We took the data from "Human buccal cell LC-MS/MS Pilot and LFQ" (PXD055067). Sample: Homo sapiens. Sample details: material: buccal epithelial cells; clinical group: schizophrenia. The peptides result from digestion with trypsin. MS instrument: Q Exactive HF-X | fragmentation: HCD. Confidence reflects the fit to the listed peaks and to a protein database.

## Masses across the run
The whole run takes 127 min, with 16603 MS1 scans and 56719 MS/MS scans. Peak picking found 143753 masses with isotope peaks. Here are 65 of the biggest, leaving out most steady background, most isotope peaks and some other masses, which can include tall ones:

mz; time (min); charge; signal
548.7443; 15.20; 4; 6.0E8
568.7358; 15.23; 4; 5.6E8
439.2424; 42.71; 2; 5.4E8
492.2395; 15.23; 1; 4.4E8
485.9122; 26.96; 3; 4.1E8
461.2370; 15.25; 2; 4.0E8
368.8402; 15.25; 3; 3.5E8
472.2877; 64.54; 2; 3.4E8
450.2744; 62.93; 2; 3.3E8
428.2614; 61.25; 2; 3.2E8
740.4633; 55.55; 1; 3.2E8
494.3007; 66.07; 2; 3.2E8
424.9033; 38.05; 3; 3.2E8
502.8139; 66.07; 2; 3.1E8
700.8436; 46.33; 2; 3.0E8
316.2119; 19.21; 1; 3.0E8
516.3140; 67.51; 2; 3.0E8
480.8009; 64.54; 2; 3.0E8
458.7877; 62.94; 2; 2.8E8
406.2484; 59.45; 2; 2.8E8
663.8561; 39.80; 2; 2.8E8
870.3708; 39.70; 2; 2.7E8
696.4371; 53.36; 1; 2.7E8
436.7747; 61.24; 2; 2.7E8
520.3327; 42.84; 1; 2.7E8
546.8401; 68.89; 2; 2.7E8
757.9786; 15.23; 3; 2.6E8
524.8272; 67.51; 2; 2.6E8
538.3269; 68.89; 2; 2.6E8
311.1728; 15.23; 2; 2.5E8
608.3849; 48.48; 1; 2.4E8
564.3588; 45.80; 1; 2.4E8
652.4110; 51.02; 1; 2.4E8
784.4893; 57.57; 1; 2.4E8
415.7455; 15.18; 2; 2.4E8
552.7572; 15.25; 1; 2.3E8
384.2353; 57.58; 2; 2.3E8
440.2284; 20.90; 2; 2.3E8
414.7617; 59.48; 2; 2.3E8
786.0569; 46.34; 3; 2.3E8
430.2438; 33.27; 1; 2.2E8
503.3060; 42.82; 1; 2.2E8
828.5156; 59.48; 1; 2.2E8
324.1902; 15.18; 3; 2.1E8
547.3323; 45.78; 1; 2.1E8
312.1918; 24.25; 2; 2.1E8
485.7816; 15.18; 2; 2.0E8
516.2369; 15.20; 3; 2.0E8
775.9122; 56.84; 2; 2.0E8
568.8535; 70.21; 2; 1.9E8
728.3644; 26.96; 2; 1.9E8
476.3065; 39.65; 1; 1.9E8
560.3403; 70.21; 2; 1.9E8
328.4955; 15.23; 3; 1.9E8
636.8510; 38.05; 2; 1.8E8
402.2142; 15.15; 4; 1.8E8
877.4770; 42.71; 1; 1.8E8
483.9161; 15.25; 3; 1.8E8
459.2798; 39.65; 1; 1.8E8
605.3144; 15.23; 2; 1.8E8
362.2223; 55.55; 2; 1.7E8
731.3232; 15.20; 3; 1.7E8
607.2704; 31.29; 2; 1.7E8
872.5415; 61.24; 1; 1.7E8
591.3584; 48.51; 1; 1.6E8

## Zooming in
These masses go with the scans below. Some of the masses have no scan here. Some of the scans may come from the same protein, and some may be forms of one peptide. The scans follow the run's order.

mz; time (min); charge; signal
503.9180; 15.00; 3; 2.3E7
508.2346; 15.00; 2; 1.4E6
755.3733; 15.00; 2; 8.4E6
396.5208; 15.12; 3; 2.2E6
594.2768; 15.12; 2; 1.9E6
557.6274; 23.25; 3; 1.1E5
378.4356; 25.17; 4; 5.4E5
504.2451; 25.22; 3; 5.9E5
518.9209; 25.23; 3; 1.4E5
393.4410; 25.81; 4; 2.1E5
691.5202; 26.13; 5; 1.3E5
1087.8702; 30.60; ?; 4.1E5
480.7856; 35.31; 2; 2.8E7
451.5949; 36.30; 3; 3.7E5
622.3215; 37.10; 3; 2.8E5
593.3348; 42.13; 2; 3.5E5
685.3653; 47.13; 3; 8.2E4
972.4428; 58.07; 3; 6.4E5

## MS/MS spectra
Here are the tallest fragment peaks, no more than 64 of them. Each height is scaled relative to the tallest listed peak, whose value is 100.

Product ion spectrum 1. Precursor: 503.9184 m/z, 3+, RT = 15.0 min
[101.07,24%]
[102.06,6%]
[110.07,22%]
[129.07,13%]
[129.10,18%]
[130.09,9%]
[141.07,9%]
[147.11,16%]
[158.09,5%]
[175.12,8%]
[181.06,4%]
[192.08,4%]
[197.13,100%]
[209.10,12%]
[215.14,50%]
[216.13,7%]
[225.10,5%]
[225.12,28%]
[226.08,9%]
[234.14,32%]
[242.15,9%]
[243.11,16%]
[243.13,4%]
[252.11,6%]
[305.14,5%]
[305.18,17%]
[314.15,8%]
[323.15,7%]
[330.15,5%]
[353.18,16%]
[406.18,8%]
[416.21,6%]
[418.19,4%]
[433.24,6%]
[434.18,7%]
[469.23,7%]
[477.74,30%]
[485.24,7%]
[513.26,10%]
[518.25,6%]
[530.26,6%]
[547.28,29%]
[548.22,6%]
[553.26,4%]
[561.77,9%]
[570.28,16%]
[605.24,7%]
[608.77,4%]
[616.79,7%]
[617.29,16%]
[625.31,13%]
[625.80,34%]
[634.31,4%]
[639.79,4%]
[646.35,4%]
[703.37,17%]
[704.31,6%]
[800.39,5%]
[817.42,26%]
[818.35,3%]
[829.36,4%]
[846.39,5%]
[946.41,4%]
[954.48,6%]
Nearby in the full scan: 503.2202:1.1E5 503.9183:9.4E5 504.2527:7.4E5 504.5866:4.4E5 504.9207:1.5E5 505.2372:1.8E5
Annotated peaks: {"immonium Q": 101.07, "a1": 102.06, "immonium H": 110.07, "y1-18": 129.10, "y1-17": 130.09, "y1": 147.11, "AH internal": 209.10, "a2": 215.14, "y2-18": 216.13, "b2-18": 225.12, "y2": 234.14, "LQ internal": 242.15, "QN internal": 243.11, "b2": 243.13, "HN internal": 252.11, "y3": 305.18, "QNA internal": 314.15, "NAH internal": 323.15, "b3-18": 353.18, "y4-17": 416.21, "y4": 433.24, "y9-17(2+)": 469.23, "y9(2+)": 477.74, "y10(2+)": 513.26, "y5-17": 530.26, "y5": 547.28, "y11-17(2+)": 561.77, "y11(2+)": 570.28, "y12-18(2+)": 625.31, "y12-17(2+)": 625.80, "y12(2+)": 634.31, "y6": 646.35, "y7": 703.37, "y8-17": 800.39, "y8": 817.42, "b8-18": 846.39, "y9": 954.48}
Candidate sequences:
#1 ELQNAHNGVNQASK - confident, 99%
Source protein: Suprabasin (SBSN, Q6UWP8)

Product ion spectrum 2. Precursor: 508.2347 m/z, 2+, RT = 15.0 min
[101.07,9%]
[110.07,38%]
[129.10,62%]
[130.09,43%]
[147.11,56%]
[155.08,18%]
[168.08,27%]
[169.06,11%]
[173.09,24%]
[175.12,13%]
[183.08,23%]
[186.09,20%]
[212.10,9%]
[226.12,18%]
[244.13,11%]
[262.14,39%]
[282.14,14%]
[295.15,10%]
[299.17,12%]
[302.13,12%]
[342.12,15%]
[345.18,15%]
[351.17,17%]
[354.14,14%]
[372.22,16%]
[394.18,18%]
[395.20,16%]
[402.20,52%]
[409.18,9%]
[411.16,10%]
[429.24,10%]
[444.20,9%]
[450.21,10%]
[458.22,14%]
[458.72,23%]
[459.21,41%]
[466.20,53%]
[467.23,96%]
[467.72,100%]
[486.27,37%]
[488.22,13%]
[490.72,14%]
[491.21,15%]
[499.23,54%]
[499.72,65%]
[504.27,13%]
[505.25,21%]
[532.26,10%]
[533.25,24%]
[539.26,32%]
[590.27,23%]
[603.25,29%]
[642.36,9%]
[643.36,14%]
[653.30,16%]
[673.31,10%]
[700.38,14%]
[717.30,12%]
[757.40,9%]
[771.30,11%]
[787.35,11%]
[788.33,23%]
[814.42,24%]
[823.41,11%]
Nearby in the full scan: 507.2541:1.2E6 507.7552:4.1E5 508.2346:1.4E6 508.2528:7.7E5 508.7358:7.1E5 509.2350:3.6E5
Annotated peaks: {"a1": 101.07, "immonium H": 110.07, "y1-18": 129.10, "y1-17": 130.09, "y1": 147.11, "b2-18": 168.08, "b2-17": 169.06, "b2": 186.09, "y2-18": 244.13, "y2": 262.14, "b3-17": 282.14, "b6-18(2+)": 295.15, "b3": 299.17, "y5(2+)": 302.13, "HGM[+15.9949] internal": 342.12, "y3-64": 345.18, "b4-18": 395.20, "y4-64": 402.20, "y3": 409.18, "y8(2+)": 444.20, "y4": 466.20, "prec-18(2+)": 499.23, "prec-17(2+)": 499.72, "b5-18": 532.26, "b5-17": 533.25, "y5-64": 539.26, "b6-17": 590.27, "y5": 603.25, "y6-64": 653.30, "y6": 717.30, "y8-64": 823.41}
Candidate sequences:
#1 QGLNHGM[+15.9949]DK - confident, 99%
Source protein: Suprabasin (SBSN, Q6UWP8)

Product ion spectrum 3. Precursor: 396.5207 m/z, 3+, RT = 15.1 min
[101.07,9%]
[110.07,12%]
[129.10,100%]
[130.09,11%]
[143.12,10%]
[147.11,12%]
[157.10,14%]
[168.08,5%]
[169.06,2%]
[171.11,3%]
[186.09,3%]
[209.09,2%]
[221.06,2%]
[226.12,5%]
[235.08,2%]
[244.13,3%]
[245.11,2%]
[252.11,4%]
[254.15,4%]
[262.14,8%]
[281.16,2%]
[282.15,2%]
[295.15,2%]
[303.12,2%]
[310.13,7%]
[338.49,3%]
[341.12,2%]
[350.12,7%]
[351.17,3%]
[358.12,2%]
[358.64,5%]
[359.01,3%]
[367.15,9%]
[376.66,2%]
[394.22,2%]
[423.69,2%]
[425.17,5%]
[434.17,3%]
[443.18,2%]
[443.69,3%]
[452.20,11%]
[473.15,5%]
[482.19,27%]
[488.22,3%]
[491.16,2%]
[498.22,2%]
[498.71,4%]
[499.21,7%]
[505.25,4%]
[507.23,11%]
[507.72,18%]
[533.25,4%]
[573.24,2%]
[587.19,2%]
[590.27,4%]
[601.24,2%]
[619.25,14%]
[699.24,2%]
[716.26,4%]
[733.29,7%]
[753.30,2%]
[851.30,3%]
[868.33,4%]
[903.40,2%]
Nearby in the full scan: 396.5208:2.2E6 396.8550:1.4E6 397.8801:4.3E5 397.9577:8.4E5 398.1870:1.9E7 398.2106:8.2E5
Annotated peaks: {"immonium Q": 101.07, "immonium H": 110.07, "a2": 129.10, "y1-17": 130.09, "GL-28 internal": 143.12, "y1": 147.11, "b2": 157.10, "GL internal": 171.11, "QG internal": 186.09, "GM[+31.9898] internal": 221.06, "y2-18": 244.13, "y2-17": 245.11, "NH internal": 252.11, "y2": 262.14, "y5(2+)": 310.13, "HGM[+31.9898] internal": 358.12, "y6-17(2+)": 358.64, "y6(2+)": 367.15, "y7(2+)": 423.69, "y3": 425.17, "y8-17(2+)": 443.69, "y8(2+)": 452.20, "HGM[+31.9898]D internal": 473.15, "y4": 482.19, "y9-18(2+)": 507.23, "y9-17(2+)": 507.72, "y5-18": 601.24, "y5": 619.25, "y6-17": 716.26, "y6": 733.29, "y8": 903.40}
Candidate sequences:
#1 GVQGLNHGM[+31.9898]DK - fairly confident, 90%
Source protein: Suprabasin (SBSN, Q6UWP8)

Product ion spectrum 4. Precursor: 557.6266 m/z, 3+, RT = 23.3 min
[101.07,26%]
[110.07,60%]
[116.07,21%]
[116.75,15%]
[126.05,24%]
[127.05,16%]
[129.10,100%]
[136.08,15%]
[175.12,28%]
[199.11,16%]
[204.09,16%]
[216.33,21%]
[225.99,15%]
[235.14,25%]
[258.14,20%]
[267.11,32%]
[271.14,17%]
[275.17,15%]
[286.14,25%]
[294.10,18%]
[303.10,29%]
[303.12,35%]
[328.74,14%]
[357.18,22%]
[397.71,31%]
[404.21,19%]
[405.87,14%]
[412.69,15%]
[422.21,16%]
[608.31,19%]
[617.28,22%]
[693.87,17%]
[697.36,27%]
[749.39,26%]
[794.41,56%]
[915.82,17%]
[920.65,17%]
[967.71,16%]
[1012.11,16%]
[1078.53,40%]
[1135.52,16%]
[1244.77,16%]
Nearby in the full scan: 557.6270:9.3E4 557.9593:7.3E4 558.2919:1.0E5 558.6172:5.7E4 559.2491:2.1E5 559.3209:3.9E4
Annotated peaks: {"immonium Q": 101.07, "immonium H": 110.07, "y1-18": 129.10, "a3": 258.14, "y5(2+)": 271.14, "y3": 275.17, "b3": 286.14, "b4": 357.18, "y8(2+)": 397.71, "y4": 404.21, "HGVQ internal": 422.21, "y12(2+)": 608.31, "y7": 697.36, "b8": 749.39, "y8": 794.41}
Candidate sequences:
#1 GDIAVHGVQPGVHEAGK - confident, 99%
Source protein: Suprabasin (SBSN, Q6UWP8)

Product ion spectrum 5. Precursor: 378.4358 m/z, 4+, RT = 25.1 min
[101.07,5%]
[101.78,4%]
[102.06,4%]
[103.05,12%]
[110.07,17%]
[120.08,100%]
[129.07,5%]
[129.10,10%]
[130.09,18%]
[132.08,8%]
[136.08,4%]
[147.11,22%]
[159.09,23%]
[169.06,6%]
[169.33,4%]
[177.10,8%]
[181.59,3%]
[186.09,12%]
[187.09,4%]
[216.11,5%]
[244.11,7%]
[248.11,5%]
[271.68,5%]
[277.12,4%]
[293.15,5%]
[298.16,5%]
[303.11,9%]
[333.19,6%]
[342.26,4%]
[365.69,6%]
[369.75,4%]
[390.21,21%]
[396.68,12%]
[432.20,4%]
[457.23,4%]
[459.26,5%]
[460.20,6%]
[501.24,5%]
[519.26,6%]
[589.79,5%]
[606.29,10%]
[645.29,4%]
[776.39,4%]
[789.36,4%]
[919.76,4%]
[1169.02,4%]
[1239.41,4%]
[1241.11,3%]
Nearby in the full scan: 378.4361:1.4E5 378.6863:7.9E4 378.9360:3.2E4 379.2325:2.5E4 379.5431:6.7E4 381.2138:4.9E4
Annotated peaks: {"immonium Q": 101.07, "immonium E": 102.06, "immonium H": 110.07, "immonium F": 120.08, "GA internal": 129.07, "y1-18": 129.10, "y1-17": 130.09, "y1": 147.11, "immonium W": 159.09, "a2": 177.10, "GQ internal": 186.09, "b2-18": 187.09, "GW-28 internal": 216.11, "GW internal": 244.11, "y2": 333.19, "y3": 390.21, "b8(2+)": 396.68, "y8(2+)": 457.23, "y4-18": 501.24, "y4": 519.26, "y11(2+)": 589.79, "y5": 606.29, "y7": 776.39}
Candidate sequences:
#1 FGQGAHHGLSEGWK - confident, 99%
Source protein: Suprabasin (SBSN, Q6UWP8)

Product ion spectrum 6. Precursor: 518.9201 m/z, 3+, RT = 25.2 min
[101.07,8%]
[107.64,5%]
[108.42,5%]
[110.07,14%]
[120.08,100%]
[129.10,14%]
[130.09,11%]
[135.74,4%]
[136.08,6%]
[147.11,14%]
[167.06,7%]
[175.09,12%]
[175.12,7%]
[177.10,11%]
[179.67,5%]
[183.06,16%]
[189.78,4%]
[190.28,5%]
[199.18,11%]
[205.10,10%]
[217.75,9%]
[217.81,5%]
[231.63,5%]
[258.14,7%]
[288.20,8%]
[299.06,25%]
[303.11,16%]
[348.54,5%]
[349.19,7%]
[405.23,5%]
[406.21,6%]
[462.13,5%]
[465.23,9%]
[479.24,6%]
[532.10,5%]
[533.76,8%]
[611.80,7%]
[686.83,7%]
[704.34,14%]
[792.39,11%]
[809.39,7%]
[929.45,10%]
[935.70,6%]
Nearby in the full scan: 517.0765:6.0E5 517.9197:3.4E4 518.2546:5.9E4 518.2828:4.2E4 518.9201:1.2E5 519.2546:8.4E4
Annotated peaks: {"immonium Q": 101.07, "immonium H": 110.07, "immonium F": 120.08, "y1-18": 129.10, "y1-17": 130.09, "y1": 147.11, "a2": 177.10, "b2": 205.10, "GLS internal": 258.14, "y2": 349.19, "y3": 406.21, "y8(2+)": 465.23, "y9(2+)": 533.76, "y11(2+)": 611.80, "y13(2+)": 704.34, "y7": 792.39, "y8": 929.45}
Candidate sequences:
#1 FGQGVHHGLSEGW[+15.9949]K - fairly confident, 90%
Source protein: Suprabasin (SBSN, Q6UWP8)

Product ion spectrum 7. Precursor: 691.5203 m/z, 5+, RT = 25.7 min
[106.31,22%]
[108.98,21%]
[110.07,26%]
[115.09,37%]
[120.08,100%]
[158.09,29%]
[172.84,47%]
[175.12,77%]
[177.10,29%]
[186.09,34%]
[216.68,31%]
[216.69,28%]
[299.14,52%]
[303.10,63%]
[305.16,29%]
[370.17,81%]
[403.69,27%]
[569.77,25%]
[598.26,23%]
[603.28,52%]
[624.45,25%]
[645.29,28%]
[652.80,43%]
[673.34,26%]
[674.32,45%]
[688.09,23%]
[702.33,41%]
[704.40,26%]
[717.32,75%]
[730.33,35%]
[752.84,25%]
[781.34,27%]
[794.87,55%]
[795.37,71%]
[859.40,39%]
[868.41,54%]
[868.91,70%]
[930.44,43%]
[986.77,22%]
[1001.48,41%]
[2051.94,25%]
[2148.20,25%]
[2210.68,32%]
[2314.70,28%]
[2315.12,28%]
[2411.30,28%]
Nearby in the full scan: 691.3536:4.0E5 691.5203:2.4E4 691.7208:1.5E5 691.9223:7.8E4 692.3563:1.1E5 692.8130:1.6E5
Annotated peaks: {"immonium H": 110.07, "immonium F": 120.08, "y1-17": 158.09, "y1": 175.12, "a2": 177.10, "GQ internal": 186.09, "a3": 305.16, "b8(2+)": 403.69, "y12(2+)": 569.77, "y6": 603.28, "b14(2+)": 652.80, "y7": 674.32, "y15(2+)": 702.33, "b15(2+)": 717.32, "b16(2+)": 752.84, "b17(2+)": 781.34, "y17(2+)": 794.87, "y17(2+) 13C": 795.37, "y9": 859.40, "y18(2+)": 868.41, "y18(2+) 13C": 868.91, "y10": 930.44, "y11": 1001.48}
Candidate sequences:
#1 FGQGAHHAAGQAGNEAGRFGQGAHHAAGQAGNEAGR at M+1 - tentative, 60%
#2 FGQGAHHAAGQAGNEAGRFGQ[+0.9840]GAHHAAGQAGNEAGR - doubtful, 25%
#3 FGQGAHHAAGQAGN[+0.9840]EAGRFGQGAHHAAGQAGNEAGR - doubtful, 5%
Source protein: Suprabasin (SBSN, Q6UWP8)

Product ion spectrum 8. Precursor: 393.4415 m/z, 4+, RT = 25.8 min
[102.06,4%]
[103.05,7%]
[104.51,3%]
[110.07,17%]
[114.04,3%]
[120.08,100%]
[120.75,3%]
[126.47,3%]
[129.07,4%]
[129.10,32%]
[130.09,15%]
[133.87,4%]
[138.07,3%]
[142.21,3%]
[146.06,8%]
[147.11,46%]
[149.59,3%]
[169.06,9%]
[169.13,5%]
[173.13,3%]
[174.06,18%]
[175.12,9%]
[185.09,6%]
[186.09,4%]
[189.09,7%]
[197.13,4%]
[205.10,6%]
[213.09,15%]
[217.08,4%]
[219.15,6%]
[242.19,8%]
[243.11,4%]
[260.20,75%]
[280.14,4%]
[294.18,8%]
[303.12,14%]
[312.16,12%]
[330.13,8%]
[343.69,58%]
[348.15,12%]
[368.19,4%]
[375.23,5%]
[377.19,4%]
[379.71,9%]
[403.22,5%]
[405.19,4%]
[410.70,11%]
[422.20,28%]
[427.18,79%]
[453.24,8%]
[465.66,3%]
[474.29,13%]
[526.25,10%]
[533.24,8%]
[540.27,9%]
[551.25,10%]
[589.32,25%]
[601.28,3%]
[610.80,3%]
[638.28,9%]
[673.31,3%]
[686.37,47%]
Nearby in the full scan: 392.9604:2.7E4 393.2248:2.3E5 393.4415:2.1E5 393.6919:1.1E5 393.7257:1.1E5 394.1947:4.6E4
Annotated peaks: {"immonium E": 102.06, "immonium H": 110.07, "immonium F": 120.08, "y1-18": 129.10, "y1-17": 130.09, "y1": 147.11, "b2": 205.10, "GQG internal": 243.11, "y2-17": 348.15, "b8(2+)": 410.70, "y3": 422.20, "y4-18": 533.24, "y4": 551.25, "y11-18(2+)": 610.80, "y5": 638.28}
Candidate sequences:
#1 FGQGVHHGLSEGW[+31.9898]K - tentative, 40%
Source protein: Suprabasin (SBSN, Q6UWP8), if the peptide is right

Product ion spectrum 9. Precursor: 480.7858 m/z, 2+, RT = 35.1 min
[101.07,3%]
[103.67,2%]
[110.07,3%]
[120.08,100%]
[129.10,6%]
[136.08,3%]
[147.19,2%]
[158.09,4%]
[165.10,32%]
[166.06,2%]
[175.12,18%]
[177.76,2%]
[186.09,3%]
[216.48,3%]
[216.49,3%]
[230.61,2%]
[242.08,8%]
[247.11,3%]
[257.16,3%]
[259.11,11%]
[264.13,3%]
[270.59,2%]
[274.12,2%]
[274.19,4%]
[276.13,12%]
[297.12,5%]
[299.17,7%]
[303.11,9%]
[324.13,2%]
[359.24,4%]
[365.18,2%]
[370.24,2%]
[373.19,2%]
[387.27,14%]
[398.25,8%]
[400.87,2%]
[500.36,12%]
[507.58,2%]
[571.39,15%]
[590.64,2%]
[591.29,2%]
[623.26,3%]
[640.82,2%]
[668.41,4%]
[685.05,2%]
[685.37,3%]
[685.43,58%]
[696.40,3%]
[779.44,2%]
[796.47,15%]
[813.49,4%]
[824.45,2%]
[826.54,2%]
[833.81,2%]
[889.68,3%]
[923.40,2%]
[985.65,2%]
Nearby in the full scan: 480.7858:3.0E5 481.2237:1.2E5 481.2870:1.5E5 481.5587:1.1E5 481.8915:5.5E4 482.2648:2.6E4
Annotated peaks: {"immonium Q": 101.07, "immonium F": 120.08, "y1-17": 158.09, "y1": 175.12, "NA internal": 186.09, "y2-17": 257.16, "b2-17": 259.11, "y2": 274.19, "b2": 276.13, "NAL internal": 299.17, "y3-17": 370.24, "y3": 387.27, "y4": 500.36, "y5": 571.39, "y6-17": 668.41, "y6": 685.43, "y7-17": 796.47, "y7": 813.49}
Candidate sequences:
#1 FQNALLVR - tentative, 50%
#2 FQNALIVR - tentative, 50%
Source protein: Albumin (ALB, P02768)

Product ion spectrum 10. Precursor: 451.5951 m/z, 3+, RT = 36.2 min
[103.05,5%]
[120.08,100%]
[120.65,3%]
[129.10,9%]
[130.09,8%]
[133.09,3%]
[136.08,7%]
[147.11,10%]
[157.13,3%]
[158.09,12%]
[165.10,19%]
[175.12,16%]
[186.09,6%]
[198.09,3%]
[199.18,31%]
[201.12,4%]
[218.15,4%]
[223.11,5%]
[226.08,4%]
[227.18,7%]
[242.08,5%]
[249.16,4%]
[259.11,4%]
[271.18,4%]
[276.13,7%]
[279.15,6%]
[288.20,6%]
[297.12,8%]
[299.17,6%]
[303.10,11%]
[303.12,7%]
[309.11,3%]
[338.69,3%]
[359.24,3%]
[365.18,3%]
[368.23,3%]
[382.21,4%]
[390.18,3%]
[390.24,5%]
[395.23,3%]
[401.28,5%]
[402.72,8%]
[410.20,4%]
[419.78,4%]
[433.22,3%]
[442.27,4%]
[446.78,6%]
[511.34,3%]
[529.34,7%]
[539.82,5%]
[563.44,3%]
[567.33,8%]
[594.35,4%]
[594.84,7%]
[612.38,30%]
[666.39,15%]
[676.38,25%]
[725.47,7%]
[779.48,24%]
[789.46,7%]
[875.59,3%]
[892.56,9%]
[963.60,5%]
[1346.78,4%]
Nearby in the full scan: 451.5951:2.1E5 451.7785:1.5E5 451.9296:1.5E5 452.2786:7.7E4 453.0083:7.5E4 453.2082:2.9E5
Annotated peaks: {"immonium F": 120.08, "y1-18": 129.10, "y1-17": 130.09, "immonium Y": 136.08, "y1": 147.11, "b2-17": 259.11, "b2": 276.13, "NAL internal": 299.17, "b3": 390.18, "y6(2+)": 390.24, "y7(2+)": 446.78, "y4": 567.33, "y10-18(2+)": 594.35, "y10-17(2+)": 594.84, "y5": 666.39, "y6": 779.48, "y7": 892.56, "y8": 963.60}
Candidate sequences:
#1 FQNALLVRYTK - confident, 99%
Source protein: Albumin (ALB, P02768)

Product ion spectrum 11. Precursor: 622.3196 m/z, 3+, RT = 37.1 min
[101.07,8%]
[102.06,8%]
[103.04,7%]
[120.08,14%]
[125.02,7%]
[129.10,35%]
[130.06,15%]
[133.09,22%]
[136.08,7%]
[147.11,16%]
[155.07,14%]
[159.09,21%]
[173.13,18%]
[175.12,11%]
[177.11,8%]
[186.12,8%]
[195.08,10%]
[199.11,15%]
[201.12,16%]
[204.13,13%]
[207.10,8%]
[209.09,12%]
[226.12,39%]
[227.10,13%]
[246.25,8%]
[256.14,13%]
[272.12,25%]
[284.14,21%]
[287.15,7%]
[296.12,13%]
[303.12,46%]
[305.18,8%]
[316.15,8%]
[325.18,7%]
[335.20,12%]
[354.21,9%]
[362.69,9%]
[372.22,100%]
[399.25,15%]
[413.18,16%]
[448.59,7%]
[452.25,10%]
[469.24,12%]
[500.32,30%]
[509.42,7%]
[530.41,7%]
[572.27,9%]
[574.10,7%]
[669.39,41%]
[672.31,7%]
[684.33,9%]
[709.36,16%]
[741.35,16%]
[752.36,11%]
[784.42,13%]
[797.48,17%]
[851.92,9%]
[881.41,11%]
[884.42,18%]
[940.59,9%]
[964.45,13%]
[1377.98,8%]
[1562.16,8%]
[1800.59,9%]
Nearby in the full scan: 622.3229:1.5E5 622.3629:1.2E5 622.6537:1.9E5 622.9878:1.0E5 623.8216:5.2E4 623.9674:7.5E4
Annotated peaks: {"immonium Q": 101.07, "immonium E": 102.06, "y1-18": 129.10, "y1": 147.11, "immonium W": 159.09, "b2-17": 226.12, "TVD internal": 316.15, "VPQ internal": 325.18, "y6(2+)": 335.20, "y3-18": 354.21, "y3": 372.22, "EPW internal": 413.18, "b4": 469.24, "y6": 669.39, "b6": 752.36, "y7": 784.42, "b7": 881.41, "b8-18": 964.45}
Candidate sequences:
#1 KNPEPWETVDPTVPQK - fairly confident, 90%
Source protein: Normal mucosa of esophagus-specific gene 1 protein (NMES1, Q9C002)

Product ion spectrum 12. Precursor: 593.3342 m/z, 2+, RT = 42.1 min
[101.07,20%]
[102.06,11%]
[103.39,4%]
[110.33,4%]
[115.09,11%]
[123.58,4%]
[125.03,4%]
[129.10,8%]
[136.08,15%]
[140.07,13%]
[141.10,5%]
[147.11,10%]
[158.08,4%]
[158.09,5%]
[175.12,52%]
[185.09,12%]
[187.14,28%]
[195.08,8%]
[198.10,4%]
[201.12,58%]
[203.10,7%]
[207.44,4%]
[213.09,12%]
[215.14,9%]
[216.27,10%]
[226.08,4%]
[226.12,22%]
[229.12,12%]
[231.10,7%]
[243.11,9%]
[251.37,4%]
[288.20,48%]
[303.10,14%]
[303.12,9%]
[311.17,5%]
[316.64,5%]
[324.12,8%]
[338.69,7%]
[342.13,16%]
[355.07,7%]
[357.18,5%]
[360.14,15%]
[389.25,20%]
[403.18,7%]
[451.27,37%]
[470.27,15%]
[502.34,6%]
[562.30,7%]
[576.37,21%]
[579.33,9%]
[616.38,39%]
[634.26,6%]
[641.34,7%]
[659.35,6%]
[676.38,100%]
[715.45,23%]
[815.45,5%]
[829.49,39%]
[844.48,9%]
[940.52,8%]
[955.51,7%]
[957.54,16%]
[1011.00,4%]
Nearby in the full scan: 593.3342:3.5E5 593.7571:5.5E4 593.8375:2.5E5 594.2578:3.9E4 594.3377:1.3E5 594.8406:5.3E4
Annotated peaks: {"immonium Q": 101.07, "y1-17": 158.09, "y1": 175.12, "a2": 201.12, "b2": 229.12, "y2": 288.20, "b3": 357.18, "y3": 389.25, "y8-18(2+)": 470.27, "y4": 502.34, "y5": 616.38, "y6": 715.45, "y7": 829.49, "y8-17": 940.52, "y8": 957.54}
Candidate sequences:
#1 DLQNVNITLR - confident, 99%
Source protein: Prohibitin 1 (PHB1, P35232)

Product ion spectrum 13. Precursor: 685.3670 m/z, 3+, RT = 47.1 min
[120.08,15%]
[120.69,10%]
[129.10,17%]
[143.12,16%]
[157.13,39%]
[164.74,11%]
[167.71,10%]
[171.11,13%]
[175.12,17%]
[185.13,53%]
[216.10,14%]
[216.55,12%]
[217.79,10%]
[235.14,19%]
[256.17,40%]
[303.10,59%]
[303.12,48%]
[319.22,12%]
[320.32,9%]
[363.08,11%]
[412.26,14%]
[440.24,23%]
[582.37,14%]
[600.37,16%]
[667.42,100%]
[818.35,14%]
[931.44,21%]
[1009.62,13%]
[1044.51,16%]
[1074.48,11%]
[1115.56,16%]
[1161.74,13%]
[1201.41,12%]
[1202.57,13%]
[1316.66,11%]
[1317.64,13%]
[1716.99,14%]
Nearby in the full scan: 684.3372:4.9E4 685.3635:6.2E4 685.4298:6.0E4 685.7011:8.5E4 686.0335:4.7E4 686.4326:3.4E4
Annotated peaks: {"a2": 157.13, "y1": 175.12, "b2": 185.13, "b3": 256.17, "y4": 440.24, "y8": 931.44, "y9": 1044.51, "y10": 1115.56}
Candidate sequences:
#1 ALAVAGGVVNSALYNVDAGHR - fairly confident, 90%
Source protein: Prohibitin 1 (PHB1, P35232)

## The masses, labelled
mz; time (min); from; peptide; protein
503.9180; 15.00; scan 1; ELQNAHNGVNQASK; SBSN
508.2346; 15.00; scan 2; QGLNHGM[+15.9949]DK; SBSN
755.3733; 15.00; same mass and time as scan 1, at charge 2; ELQNAHNGVNQASK; SBSN
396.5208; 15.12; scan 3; GVQGLNHGM[+31.9898]DK; SBSN
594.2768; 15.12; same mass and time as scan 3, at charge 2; GVQGLNHGM[+31.9898]DK; SBSN
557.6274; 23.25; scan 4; GDIAVHGVQPGVHEAGK; SBSN
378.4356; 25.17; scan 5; FGQGAHHGLSEGWK; SBSN
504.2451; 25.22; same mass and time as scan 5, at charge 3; FGQGAHHGLSEGWK; SBSN
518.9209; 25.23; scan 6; FGQGVHHGLSEGW[+15.9949]K; SBSN
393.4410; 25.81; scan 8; FGQGVHHGLSEGW[+31.9898]K (only a guess); SBSN, if the peptide is right
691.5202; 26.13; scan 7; FGQGAHHAAGQAGNEAGRFGQGAHHAAGQAGNEAGR at M+1 (uncertain); SBSN
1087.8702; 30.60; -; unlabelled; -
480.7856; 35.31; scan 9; FQNALLVR (I or L uncertain); ALB
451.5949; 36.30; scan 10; FQNALLVRYTK; ALB
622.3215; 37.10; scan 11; KNPEPWETVDPTVPQK; NMES1
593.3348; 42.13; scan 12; DLQNVNITLR; PHB1
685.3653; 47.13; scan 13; ALAVAGGVVNSALYNVDAGHR; PHB1
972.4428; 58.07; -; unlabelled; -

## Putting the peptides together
- Scans 1, 2, 3, 4, 5, 6 and 7: 7 peptides of Suprabasin (SBSN, Q6UWP8). These scans cover residues 86-96, 206-219, 260-273, 296-331, 437-453 and 526-539 of its 590 residues. Scan 8 may belong here too.
- Scans 9 and 10: 2 peptides of Albumin (ALB, P02768). These scans cover residues 427-437 of its 609 residues.
- Scans 12 and 13: 2 peptides of Prohibitin 1 (PHB1, P35232). These scans cover residues 15-35 and 84-93 of its 272 residues.